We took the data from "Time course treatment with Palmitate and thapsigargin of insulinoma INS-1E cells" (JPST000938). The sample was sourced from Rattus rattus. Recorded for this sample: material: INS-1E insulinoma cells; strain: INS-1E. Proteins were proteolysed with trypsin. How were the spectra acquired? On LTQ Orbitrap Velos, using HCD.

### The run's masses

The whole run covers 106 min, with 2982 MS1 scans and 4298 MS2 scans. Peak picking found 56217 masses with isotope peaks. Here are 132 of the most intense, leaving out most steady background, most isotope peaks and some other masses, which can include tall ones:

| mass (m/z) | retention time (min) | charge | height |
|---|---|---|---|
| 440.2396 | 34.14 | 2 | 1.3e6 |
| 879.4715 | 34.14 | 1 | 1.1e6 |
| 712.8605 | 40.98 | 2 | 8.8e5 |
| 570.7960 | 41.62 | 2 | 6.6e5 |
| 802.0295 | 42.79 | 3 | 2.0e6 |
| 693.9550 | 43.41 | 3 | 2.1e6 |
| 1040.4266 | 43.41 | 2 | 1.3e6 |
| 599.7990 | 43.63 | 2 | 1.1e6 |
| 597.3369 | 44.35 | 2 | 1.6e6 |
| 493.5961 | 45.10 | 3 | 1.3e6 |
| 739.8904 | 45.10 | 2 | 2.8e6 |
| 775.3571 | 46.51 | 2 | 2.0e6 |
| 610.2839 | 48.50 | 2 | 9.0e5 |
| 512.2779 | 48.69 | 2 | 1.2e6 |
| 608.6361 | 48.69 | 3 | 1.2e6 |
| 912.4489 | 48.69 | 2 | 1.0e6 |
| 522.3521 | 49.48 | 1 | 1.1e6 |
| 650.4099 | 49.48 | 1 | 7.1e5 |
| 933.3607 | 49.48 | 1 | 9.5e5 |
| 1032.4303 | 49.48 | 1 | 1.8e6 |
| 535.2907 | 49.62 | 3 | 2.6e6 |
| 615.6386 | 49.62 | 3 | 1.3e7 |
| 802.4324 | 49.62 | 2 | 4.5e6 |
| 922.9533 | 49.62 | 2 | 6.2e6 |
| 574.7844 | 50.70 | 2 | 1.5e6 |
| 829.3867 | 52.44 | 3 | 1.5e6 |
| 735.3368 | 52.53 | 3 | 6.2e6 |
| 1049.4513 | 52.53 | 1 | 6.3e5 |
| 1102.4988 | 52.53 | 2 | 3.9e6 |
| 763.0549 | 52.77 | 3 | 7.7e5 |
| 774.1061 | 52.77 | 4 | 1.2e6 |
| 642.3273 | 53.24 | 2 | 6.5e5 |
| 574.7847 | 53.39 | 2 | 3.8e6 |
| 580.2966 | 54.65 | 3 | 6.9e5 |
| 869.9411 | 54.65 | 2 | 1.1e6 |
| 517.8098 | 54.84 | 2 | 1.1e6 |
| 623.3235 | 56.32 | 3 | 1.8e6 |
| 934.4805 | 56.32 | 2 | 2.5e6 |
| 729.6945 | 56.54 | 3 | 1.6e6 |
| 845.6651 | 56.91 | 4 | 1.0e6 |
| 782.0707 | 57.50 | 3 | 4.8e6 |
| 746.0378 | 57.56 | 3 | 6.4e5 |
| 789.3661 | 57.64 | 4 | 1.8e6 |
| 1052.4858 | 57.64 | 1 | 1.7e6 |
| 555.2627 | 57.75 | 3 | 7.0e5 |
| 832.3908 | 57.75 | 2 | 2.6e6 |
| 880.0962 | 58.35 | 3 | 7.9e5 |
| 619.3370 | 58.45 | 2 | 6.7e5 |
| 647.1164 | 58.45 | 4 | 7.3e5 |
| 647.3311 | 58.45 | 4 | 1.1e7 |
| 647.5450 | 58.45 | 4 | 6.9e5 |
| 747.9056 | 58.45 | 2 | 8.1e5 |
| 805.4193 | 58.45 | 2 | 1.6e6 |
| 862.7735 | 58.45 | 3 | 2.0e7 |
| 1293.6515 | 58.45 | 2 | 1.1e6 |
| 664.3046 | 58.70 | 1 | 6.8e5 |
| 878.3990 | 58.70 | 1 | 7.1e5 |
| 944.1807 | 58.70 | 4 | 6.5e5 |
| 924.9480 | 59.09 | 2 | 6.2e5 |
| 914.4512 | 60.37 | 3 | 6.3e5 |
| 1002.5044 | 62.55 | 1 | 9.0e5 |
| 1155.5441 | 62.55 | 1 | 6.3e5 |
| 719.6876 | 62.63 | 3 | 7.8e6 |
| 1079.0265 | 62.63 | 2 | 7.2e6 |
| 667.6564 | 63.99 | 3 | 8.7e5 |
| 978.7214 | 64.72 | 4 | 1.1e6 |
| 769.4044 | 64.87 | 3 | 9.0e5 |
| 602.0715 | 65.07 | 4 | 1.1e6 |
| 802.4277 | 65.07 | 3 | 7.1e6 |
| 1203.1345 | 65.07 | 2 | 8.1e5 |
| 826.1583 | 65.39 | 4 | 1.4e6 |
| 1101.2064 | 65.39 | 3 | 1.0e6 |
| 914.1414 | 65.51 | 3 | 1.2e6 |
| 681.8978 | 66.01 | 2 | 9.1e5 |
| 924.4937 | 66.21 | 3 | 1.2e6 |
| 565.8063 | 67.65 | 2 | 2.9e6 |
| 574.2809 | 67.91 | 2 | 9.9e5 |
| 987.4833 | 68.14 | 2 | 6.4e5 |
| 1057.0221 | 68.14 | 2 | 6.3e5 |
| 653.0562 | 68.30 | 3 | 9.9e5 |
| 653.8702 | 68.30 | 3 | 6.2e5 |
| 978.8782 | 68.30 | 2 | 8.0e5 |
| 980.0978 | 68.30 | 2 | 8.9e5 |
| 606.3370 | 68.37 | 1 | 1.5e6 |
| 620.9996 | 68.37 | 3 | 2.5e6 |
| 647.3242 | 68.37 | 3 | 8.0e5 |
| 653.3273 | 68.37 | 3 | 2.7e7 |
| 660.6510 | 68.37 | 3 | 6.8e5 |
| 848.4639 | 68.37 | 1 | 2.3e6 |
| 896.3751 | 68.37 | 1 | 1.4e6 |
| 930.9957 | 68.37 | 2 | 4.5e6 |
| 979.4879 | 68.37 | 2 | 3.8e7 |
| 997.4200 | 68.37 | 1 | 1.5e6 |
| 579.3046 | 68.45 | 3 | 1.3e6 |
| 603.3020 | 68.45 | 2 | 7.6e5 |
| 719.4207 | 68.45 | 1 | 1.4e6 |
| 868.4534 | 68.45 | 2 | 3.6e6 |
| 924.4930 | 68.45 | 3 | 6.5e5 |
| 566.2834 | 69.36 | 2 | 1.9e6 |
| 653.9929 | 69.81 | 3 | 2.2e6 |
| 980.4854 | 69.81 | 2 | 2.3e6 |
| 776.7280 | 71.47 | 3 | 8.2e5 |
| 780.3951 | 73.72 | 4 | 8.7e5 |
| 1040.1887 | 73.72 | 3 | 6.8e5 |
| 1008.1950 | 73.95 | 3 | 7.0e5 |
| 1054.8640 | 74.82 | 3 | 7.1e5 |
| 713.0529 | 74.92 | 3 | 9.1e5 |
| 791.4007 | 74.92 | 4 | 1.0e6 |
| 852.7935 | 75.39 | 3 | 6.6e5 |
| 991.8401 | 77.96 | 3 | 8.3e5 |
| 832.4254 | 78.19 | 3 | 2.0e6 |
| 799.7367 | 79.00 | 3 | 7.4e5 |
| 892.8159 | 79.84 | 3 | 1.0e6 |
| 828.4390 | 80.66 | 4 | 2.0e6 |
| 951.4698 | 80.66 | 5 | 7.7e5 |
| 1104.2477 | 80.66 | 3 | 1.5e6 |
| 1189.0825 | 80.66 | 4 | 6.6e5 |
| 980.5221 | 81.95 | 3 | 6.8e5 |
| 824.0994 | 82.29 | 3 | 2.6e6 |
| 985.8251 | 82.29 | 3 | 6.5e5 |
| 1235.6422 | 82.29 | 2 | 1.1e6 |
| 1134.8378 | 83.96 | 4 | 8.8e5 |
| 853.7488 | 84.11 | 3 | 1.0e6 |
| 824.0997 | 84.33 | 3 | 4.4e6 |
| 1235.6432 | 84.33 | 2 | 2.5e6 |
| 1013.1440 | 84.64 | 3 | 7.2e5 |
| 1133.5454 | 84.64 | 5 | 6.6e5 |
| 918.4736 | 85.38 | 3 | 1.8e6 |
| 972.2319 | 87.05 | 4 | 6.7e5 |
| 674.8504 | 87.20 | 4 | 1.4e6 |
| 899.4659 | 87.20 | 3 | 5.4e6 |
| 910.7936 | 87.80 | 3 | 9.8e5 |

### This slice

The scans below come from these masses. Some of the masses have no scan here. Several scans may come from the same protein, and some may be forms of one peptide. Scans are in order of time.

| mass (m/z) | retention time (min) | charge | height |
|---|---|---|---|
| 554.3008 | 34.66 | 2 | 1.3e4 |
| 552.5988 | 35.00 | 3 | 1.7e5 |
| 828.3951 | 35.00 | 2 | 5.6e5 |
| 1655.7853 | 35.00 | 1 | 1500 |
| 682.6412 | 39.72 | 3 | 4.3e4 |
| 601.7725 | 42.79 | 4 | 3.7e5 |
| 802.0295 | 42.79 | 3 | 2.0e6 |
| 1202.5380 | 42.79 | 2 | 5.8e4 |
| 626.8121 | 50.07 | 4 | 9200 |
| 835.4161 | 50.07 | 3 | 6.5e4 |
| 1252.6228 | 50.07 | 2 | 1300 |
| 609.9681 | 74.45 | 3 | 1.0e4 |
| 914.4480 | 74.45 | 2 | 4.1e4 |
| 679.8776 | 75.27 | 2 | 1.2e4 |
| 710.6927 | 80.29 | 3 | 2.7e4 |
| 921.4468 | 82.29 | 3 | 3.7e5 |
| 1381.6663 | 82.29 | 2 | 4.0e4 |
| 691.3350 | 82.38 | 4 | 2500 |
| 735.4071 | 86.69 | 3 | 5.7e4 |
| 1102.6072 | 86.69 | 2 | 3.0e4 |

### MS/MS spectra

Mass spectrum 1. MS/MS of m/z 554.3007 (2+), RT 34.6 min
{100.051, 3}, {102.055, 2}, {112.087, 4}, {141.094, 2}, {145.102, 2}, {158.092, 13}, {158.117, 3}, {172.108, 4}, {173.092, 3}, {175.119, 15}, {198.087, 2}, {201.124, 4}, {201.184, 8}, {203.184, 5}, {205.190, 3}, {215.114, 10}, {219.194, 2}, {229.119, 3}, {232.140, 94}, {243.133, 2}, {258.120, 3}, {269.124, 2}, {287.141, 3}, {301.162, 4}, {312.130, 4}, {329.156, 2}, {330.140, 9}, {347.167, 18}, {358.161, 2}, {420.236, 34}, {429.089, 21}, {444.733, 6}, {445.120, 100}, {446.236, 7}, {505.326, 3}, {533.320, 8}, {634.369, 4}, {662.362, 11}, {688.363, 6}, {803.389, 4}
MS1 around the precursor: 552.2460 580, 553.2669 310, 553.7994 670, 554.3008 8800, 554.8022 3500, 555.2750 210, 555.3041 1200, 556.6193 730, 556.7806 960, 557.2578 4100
Likeliest peptide: [iTRAQ8plex]-DLEVDGR - 0.99
Fragment ions:
102.055 immonium E
112.087 immonium R-NH3
158.092 y1-NH3
175.119 y1
201.124 internal-EV-CO
215.114 y2-NH3
229.119 internal-EV
232.140 y2
243.133 internal-LE
329.156 y3-H2O
330.140 y3-NH3
347.167 y3
420.236 b1
446.236 y4
505.326 a2
533.320 b2
634.369 a3
662.362 b3
688.363 y6

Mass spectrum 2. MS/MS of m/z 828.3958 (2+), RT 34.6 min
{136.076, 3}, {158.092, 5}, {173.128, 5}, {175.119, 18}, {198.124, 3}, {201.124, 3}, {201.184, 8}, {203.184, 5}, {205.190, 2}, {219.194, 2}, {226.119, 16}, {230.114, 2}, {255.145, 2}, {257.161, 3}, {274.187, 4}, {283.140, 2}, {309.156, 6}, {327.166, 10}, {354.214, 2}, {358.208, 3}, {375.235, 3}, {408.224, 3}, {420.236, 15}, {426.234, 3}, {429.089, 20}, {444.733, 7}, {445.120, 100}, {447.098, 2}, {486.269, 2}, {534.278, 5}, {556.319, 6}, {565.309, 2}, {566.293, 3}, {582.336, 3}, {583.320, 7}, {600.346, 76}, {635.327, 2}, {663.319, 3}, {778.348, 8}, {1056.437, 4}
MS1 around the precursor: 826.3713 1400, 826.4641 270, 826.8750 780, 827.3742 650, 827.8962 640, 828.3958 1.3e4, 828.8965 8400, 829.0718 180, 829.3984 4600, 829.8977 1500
Likeliest peptide: [iTRAQ8plex]-DNEDYDPQTVR - 0.99
Fragment ions:
136.076 immonium Y
158.092 y1-NH3
173.128 internal-TV-CO
175.119 y1
198.124 internal-PQ-CO
201.124 internal-TV
226.119 internal-PQ
230.114 internal-QT
257.161 y2-NH3
274.187 y2
309.156 internal-PQT-H2O
327.166 internal-PQT
358.208 y3-NH3
375.235 y3
420.236 b1
426.234 internal-PQTV
486.269 y4-NH3
534.278 b2
582.336 y5-H2O
583.320 y5-NH3
600.346 y5
635.327 a3
663.319 b3
778.348 b4
1056.437 b6

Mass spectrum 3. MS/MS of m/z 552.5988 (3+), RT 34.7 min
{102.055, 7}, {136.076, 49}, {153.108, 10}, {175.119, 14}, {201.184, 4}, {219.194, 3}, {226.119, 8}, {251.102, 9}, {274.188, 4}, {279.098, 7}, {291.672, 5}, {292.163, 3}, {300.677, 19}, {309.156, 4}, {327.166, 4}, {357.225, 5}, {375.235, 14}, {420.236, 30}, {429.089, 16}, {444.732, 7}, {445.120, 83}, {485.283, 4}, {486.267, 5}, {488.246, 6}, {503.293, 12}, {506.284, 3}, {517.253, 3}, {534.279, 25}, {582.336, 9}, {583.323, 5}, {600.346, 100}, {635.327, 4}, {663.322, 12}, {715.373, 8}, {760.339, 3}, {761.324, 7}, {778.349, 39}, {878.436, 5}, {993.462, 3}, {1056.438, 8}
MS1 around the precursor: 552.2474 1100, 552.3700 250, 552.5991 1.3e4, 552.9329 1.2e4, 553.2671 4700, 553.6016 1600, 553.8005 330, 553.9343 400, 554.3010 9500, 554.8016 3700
Same neutral mass as scan 2, in a different charge state and at about the same time. Recurring here: scan 2's b2, b3, b4, b6, y1, y2, y3 and y5.
Likeliest peptide: [iTRAQ8plex]-DNEDYDPQTVR - 0.99
Fragment ions:
102.055 immonium E
136.076 immonium Y
175.119 y1
226.119 internal-PQ
251.102 internal-DY-CO
274.188 y2
279.098 internal-DY
291.672 y5-H2O^2
292.163 y5-NH3^2
300.677 y5^2
309.156 internal-PQT-H2O
327.166 internal-PQT
357.225 y3-H2O
375.235 y3
420.236 b1
485.283 y4-H2O
486.267 y4-NH3
503.293 y4
506.284 a2
517.253 b2-NH3
534.279 b2
582.336 y5-H2O
583.323 y5-NH3
600.346 y5
635.327 a3
663.322 b3
715.373 y6
760.339 b4-H2O
761.324 b4-NH3
778.349 b4
878.436 y7
993.462 y8
1056.438 b6

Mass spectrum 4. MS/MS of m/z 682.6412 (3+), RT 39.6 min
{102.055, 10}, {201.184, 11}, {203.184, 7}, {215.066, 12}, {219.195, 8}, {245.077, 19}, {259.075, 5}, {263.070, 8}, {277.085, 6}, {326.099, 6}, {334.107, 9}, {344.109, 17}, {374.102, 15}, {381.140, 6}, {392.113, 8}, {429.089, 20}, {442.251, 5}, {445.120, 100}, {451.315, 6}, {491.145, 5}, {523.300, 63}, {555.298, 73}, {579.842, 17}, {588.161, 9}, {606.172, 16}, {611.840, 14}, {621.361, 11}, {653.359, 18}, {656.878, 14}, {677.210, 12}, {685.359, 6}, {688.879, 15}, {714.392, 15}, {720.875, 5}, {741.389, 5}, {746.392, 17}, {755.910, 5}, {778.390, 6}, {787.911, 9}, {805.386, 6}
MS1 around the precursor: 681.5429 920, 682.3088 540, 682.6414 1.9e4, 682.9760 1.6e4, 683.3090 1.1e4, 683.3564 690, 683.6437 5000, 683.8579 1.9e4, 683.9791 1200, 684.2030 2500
Likeliest peptide: unidentified

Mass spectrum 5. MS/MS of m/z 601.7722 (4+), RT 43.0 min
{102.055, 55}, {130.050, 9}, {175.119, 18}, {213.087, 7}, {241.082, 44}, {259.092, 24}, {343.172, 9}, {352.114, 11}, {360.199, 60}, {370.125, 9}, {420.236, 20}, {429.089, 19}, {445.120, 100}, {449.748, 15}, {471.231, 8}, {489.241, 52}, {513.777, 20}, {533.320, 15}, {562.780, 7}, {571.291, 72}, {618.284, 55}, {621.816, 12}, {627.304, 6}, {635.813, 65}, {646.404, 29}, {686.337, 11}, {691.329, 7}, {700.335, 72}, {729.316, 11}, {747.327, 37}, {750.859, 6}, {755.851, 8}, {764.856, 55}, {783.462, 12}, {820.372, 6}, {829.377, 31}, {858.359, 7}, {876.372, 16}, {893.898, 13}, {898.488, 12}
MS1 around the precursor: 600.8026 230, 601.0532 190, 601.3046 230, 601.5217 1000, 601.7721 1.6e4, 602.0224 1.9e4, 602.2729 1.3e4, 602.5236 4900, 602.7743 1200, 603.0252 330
Likeliest peptide: [iTRAQ8plex]-DLIHDQDEEEEEEEGQR - 0.99
Fragment ions:
102.055 immonium E
175.119 y1
241.082 internal-EE-H2O
259.092 internal-EE
343.172 y3-NH3
360.199 y3
420.236 b1
449.748 b5^2
471.231 y4-H2O
489.241 y4
513.777 b6^2
533.320 b2
562.780 b7-NH3^2
571.291 b7^2
618.284 y5
627.304 b8-NH3^2
635.813 b8^2
646.404 b3
691.329 b9-H2O^2
700.335 b9^2
729.316 y6-H2O
747.327 y6
755.851 b10-H2O^2
764.856 b10^2
783.462 b4
820.372 b11-H2O^2
829.377 b11^2
858.359 y7-H2O
876.372 y7
893.898 b12^2
898.488 b5

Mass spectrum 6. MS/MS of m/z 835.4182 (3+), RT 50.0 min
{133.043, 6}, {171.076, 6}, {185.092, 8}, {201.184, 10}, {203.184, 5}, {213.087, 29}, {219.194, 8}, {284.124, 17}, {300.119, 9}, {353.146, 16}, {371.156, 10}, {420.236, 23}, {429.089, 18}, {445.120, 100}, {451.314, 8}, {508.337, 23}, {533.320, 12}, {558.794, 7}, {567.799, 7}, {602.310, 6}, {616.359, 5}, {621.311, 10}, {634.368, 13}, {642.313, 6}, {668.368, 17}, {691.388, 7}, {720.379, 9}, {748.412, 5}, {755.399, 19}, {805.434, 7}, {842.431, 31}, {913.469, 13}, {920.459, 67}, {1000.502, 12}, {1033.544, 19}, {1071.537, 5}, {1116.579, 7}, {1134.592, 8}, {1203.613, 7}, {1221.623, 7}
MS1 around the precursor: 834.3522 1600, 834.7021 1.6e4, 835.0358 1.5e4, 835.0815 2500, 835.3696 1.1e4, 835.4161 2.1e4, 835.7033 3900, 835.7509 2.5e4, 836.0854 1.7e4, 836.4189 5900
Likeliest peptide: [iTRAQ8plex]-DLTGGGDLTSPDASASSC[Carbamidomethyl]GK[iTRAQ8plex] - 0.99
Fragment ions:
133.043 immonium C(cam)
185.092 internal-SP
213.087 internal-PD
284.124 internal-PDA
300.119 internal-SPD
371.156 internal-SPDA
420.236 b1
451.314 y1
508.337 y2
533.320 b2
616.359 b3-H2O
634.368 b3
642.313 y10^2
668.368 y3
691.388 b4
748.412 b5
755.399 y4
805.434 b6
842.431 y5
913.469 y6
920.459 b7
1000.502 y7
1033.544 b8
1071.537 y8
1116.579 b9-H2O
1134.592 b9
1203.613 b10-H2O
1221.623 b10

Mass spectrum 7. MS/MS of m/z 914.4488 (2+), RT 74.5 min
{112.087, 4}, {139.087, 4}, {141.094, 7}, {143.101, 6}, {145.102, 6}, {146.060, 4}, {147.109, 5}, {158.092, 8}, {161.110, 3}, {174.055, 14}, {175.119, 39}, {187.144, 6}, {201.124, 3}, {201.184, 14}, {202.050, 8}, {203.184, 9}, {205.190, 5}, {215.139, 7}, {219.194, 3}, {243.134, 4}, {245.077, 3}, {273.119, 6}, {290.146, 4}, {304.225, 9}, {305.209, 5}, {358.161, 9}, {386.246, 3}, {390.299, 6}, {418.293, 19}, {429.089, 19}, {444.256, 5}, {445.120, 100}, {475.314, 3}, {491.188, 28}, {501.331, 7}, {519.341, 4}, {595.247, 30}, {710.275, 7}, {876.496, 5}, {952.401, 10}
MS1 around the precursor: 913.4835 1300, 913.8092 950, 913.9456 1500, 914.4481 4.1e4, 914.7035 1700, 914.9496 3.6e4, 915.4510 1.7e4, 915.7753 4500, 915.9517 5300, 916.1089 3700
Likeliest peptide: [iTRAQ8plex]-LTLEDLEDSW[Dioxidation]DR - 0.90
Fragment ions:
112.087 immonium R-NH3
158.092 y1-NH3
175.119 y1
273.119 y2-NH3
290.146 y2
305.209 cleaved tag
358.161 internal-LED
390.299 a1
418.293 b1
491.188 y3-NH3
501.331 b2-H2O
519.341 b2
595.247 y4
710.275 y5
876.496 b5
952.401 y7

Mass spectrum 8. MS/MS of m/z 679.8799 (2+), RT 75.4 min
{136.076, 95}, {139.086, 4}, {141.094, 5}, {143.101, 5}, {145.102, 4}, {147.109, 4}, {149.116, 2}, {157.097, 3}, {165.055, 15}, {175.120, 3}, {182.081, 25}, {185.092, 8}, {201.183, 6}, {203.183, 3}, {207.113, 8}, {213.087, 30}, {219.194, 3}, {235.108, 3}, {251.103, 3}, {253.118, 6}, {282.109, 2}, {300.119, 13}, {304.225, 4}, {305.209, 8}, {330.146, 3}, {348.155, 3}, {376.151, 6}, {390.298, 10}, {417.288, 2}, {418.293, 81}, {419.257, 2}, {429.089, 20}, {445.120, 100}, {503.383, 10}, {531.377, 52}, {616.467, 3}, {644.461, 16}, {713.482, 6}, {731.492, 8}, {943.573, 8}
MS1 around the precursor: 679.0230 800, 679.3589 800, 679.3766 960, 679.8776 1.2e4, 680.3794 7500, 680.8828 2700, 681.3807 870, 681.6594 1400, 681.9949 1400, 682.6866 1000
Likeliest peptide: [iTRAQ8plex]-LIISPDYAY - 0.99
Fragment ions:
136.076 immonium Y
157.097 internal-SP-CO
182.081 y1
185.092 internal-SP
213.087 internal-PD
235.108 y2-H2O
253.118 y2
282.109 internal-SPD-H2O
300.119 internal-SPD
305.209 cleaved tag
376.151 internal-PDY
390.298 a1
418.293 b1
503.383 a2
531.377 b2
616.467 a3
644.461 b3
713.482 b4-H2O
731.492 b4
943.573 b6

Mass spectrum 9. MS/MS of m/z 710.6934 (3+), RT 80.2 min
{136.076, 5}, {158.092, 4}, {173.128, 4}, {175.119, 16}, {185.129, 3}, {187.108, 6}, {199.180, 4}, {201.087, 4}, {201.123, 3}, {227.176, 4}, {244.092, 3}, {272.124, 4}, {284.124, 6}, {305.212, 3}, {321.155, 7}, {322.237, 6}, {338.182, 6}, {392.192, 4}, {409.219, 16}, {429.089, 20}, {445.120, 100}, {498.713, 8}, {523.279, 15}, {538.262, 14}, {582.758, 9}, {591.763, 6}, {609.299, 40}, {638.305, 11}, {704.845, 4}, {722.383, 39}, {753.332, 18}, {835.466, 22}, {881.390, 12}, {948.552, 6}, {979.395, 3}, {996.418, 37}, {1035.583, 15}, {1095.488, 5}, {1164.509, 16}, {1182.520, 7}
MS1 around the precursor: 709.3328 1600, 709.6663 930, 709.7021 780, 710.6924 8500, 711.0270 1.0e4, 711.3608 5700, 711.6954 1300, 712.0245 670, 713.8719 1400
Likeliest peptide: [iTRAQ8plex]-W[Dioxidation]DDQDVSLLLAEAYR - 0.90
Fragment ions:
136.076 immonium Y
158.092 y1-NH3
173.128 internal-SL-CO
175.119 y1
185.129 internal-LA
187.108 internal-VS
199.180 internal-LL-CO
201.087 internal-AE
201.123 internal-SL
227.176 internal-LL
244.092 internal-DQ
272.124 internal-AEA
305.212 cleaved tag
321.155 y2-NH3
338.182 y2
392.192 y3-NH3
409.219 y3
523.279 b1
538.262 y4
609.299 y5
638.305 b2
722.383 y6
753.332 b3
835.466 y7
881.390 b4
948.552 y8
979.395 b5-NH3
996.418 b5
1035.583 y9
1095.488 b6
1164.509 b7-H2O
1182.520 b7

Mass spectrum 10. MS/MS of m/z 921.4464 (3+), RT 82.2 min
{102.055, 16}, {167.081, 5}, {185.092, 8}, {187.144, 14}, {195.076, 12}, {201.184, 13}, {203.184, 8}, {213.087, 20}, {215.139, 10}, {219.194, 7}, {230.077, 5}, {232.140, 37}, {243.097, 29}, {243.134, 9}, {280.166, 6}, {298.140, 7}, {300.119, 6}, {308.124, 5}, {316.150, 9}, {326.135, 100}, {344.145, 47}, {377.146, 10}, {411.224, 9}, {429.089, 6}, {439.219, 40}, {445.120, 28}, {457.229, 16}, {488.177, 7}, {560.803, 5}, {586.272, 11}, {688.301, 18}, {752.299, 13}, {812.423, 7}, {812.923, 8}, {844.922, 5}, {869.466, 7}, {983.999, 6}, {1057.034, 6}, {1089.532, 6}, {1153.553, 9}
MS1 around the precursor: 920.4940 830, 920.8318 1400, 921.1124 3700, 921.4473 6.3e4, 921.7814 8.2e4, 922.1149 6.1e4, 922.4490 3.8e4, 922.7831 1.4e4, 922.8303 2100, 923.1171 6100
Likeliest peptide: [Acetyl]-AETLEFNDIFQEVK[iTRAQ8plex]GSM[Oxidation]NDGR - 0.90
Fragment ions:
102.055 immonium E
187.144 internal-TL-CO
215.139 internal-TL
230.077 internal-ND
232.140 y2
243.097 b2
243.134 internal-LE
316.150 a3
326.135 b3-H2O
344.145 b3
377.146 internal-FND
439.219 b4-H2O
457.229 b4
586.272 b5
688.301 y7-CH4SO
752.299 y7
1153.553 y17^2

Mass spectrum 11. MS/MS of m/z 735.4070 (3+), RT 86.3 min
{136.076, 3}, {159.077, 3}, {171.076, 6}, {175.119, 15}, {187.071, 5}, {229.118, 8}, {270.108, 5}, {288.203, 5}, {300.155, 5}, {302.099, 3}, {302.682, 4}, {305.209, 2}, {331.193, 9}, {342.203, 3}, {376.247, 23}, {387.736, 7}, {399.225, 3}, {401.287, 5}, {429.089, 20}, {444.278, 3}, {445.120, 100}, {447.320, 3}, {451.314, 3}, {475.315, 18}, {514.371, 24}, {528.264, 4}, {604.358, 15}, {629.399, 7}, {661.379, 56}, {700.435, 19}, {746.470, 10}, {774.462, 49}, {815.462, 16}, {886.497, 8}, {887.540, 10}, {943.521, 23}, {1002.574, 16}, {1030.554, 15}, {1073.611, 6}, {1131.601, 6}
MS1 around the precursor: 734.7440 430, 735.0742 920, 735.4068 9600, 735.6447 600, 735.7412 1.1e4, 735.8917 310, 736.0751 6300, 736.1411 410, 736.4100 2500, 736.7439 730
Likeliest peptide: [iTRAQ8plex]-AVEGLLDATSGADADLLLR - 0.99
Fragment ions:
159.077 internal-EG-CO
175.119 y1
187.071 internal-EG
229.118 internal-VE
288.203 y2
300.155 internal-EGL
302.099 internal-DAD
305.209 cleaved tag
342.203 y6-NH3^2
376.247 b1
399.225 y7-H2O^2
401.287 y3
447.320 a2
475.315 b2
514.371 y4
604.358 b3
629.399 y5
661.379 b4
700.435 y6
746.470 a5
774.462 b5
815.462 y7
886.497 y8
887.540 b6
943.521 y9
1002.574 b7
1030.554 y10
1073.611 b8
1131.601 y11

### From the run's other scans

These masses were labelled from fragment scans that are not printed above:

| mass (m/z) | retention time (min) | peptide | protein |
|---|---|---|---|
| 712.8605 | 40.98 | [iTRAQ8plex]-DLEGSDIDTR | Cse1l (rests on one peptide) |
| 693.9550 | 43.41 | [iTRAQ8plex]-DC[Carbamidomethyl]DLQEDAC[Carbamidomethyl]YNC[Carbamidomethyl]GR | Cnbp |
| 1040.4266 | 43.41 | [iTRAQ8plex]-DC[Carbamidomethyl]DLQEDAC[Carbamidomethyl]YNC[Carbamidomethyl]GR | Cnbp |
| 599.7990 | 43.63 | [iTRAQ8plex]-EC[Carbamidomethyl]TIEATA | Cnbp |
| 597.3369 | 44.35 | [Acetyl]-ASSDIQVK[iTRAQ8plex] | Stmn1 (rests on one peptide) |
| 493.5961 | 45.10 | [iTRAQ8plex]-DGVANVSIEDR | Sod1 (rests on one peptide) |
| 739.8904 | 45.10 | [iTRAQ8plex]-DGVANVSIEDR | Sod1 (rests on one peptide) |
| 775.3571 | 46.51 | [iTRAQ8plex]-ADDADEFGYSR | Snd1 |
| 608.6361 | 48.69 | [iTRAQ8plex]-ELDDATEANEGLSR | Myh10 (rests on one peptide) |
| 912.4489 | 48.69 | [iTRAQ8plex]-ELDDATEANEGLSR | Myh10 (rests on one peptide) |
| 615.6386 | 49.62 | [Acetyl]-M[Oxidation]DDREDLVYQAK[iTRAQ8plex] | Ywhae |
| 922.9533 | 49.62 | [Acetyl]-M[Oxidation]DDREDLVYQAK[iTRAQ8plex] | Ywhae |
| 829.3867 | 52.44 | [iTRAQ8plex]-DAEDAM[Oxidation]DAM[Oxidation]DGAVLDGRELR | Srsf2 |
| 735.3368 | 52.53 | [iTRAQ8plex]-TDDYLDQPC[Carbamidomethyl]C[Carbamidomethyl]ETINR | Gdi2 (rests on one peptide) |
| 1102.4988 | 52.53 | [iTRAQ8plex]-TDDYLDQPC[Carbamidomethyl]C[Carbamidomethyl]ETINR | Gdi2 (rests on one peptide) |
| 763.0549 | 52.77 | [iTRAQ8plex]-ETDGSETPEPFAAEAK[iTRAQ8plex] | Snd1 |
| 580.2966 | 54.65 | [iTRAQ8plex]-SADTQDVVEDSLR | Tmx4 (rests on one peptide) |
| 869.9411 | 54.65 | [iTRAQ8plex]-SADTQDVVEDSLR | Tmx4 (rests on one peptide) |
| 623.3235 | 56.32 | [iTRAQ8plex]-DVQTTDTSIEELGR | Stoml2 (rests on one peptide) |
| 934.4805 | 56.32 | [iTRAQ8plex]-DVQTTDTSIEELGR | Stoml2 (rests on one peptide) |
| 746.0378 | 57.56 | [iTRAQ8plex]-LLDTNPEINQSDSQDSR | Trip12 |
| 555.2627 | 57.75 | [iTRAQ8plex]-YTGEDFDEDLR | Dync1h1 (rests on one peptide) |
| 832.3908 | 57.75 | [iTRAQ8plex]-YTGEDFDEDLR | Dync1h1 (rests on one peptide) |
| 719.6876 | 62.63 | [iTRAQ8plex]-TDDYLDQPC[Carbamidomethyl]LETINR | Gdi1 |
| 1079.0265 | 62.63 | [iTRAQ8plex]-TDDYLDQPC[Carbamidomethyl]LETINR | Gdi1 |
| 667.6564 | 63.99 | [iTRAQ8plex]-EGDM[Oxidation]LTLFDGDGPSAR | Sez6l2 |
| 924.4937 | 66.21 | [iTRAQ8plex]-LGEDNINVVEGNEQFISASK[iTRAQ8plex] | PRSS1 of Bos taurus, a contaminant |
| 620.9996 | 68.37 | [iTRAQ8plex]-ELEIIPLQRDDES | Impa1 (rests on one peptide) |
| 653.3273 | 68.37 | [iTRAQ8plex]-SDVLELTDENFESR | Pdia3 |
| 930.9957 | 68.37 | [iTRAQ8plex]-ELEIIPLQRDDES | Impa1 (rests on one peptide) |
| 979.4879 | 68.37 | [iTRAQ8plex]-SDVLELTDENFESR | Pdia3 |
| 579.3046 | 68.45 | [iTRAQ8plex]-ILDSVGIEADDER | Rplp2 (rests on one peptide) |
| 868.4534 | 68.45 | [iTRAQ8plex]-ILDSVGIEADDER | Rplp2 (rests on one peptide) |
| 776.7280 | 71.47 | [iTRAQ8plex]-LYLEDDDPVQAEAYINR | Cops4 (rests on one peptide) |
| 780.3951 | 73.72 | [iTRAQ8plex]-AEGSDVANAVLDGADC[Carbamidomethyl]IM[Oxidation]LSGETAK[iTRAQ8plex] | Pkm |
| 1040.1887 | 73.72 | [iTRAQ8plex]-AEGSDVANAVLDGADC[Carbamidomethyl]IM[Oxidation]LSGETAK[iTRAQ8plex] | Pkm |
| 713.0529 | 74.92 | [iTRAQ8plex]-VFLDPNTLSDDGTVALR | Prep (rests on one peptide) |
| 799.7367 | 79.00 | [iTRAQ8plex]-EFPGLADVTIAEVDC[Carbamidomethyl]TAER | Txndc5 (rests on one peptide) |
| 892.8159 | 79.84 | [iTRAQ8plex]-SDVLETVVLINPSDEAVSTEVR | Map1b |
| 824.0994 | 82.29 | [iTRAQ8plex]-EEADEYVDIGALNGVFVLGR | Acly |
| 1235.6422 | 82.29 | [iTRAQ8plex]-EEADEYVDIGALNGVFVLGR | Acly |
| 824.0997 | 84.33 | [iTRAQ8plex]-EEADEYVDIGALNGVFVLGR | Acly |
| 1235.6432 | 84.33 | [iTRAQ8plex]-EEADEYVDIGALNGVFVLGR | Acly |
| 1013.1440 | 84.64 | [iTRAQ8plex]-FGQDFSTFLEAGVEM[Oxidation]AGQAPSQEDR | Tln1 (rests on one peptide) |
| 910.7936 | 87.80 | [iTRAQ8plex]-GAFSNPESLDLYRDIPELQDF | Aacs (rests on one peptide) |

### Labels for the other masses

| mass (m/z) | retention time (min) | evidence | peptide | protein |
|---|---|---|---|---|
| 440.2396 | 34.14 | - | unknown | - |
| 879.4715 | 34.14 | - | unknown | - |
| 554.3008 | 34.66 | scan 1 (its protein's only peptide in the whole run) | [iTRAQ8plex]-DLEVDGR | Rab9b (rests on one peptide) |
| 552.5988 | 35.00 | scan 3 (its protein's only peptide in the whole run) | [iTRAQ8plex]-DNEDYDPQTVR | Usp9x (rests on one peptide) |
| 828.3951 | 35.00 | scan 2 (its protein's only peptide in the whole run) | [iTRAQ8plex]-DNEDYDPQTVR | Usp9x (rests on one peptide) |
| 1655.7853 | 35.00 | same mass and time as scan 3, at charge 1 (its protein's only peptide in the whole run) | [iTRAQ8plex]-DNEDYDPQTVR | Usp9x (rests on one peptide) |
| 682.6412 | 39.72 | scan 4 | unknown | - |
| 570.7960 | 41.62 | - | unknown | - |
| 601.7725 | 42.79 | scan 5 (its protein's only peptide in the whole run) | [iTRAQ8plex]-DLIHDQDEEEEEEEGQR | Nsfl1c (rests on one peptide) |
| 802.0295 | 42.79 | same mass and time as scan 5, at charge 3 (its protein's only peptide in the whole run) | [iTRAQ8plex]-DLIHDQDEEEEEEEGQR | Nsfl1c (rests on one peptide) |
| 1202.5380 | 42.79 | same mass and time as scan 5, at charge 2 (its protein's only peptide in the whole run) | [iTRAQ8plex]-DLIHDQDEEEEEEEGQR | Nsfl1c (rests on one peptide) |
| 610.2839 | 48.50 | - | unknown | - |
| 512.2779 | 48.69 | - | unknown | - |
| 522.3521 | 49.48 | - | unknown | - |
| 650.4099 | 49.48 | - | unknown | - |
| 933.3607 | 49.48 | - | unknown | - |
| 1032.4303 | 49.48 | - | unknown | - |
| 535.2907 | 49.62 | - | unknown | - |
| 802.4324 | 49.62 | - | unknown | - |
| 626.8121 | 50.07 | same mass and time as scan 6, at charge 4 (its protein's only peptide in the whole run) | [iTRAQ8plex]-DLTGGGDLTSPDASASSC[Carbamidomethyl]GK[iTRAQ8plex] | Ppp1r9a (rests on one peptide) |
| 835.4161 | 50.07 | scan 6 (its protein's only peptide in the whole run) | [iTRAQ8plex]-DLTGGGDLTSPDASASSC[Carbamidomethyl]GK[iTRAQ8plex] | Ppp1r9a (rests on one peptide) |
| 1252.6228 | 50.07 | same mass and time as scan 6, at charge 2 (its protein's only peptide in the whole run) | [iTRAQ8plex]-DLTGGGDLTSPDASASSC[Carbamidomethyl]GK[iTRAQ8plex] | Ppp1r9a (rests on one peptide) |
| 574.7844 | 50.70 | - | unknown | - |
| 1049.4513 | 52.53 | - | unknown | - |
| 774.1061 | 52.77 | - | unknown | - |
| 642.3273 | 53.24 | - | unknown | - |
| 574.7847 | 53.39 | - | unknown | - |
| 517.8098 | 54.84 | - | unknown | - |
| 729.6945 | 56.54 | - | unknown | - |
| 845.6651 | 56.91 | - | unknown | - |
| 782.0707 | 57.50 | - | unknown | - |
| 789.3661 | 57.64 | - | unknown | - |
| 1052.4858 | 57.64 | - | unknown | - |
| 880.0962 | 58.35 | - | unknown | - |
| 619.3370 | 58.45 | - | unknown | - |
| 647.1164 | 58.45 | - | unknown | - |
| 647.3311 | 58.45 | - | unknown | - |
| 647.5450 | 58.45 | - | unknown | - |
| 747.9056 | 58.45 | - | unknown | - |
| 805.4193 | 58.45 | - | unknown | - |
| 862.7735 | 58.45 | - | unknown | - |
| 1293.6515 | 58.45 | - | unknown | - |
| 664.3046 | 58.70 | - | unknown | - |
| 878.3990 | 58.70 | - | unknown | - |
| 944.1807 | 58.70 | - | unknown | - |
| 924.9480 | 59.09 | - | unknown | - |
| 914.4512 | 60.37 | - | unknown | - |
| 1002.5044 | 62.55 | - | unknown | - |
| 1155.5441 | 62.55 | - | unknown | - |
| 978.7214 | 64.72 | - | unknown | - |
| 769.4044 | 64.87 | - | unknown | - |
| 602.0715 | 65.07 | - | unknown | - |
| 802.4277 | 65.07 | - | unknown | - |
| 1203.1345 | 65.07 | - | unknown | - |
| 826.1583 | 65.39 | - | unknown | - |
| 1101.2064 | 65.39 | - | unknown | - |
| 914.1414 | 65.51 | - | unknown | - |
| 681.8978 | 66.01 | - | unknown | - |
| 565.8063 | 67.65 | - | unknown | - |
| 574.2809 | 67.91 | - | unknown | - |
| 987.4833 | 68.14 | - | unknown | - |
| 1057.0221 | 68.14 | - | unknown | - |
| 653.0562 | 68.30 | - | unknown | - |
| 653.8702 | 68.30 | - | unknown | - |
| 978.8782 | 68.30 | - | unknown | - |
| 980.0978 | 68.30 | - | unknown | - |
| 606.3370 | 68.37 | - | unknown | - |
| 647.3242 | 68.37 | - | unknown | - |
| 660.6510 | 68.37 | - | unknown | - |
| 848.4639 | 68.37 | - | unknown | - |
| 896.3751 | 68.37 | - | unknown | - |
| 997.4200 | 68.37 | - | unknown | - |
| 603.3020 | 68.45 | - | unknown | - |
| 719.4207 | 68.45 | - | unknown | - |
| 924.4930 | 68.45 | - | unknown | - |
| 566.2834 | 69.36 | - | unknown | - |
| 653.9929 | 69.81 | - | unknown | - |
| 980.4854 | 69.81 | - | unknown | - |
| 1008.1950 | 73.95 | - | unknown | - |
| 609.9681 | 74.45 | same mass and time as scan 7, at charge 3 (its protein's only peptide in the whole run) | [iTRAQ8plex]-LTLEDLEDSW[Dioxidation]DR | Prpf8 (rests on one peptide) |
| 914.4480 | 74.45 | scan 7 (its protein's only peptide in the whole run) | [iTRAQ8plex]-LTLEDLEDSW[Dioxidation]DR | Prpf8 (rests on one peptide) |
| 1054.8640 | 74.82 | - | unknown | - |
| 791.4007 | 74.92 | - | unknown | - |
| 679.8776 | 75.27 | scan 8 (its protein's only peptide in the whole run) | [iTRAQ8plex]-LIISPDYAY | Fkbp1a (rests on one peptide) |
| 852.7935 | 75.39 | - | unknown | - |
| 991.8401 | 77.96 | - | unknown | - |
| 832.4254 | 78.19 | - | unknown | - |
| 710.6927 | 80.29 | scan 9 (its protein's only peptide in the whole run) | [iTRAQ8plex]-W[Dioxidation]DDQDVSLLLAEAYR | Tbc1d22a (rests on one peptide) |
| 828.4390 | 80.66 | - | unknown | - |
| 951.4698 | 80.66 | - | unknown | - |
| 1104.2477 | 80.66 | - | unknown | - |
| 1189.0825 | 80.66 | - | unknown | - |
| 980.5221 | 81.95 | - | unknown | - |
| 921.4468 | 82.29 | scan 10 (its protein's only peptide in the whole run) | [Acetyl]-AETLEFNDIFQEVK[iTRAQ8plex]GSM[Oxidation]NDGR | Ssrp1 (rests on one peptide) |
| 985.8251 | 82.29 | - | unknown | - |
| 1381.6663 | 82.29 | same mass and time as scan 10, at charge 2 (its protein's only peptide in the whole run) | [Acetyl]-AETLEFNDIFQEVK[iTRAQ8plex]GSM[Oxidation]NDGR | Ssrp1 (rests on one peptide) |
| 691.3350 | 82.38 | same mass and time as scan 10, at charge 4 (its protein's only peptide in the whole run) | [Acetyl]-AETLEFNDIFQEVK[iTRAQ8plex]GSM[Oxidation]NDGR | Ssrp1 (rests on one peptide) |
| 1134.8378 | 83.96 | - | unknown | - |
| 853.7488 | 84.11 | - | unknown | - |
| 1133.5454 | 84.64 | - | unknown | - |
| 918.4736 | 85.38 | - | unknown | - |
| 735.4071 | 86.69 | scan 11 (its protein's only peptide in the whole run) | [iTRAQ8plex]-AVEGLLDATSGADADLLLR | Cnot1 (rests on one peptide) |
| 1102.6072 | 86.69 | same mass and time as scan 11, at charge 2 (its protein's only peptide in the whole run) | [iTRAQ8plex]-AVEGLLDATSGADADLLLR | Cnot1 (rests on one peptide) |
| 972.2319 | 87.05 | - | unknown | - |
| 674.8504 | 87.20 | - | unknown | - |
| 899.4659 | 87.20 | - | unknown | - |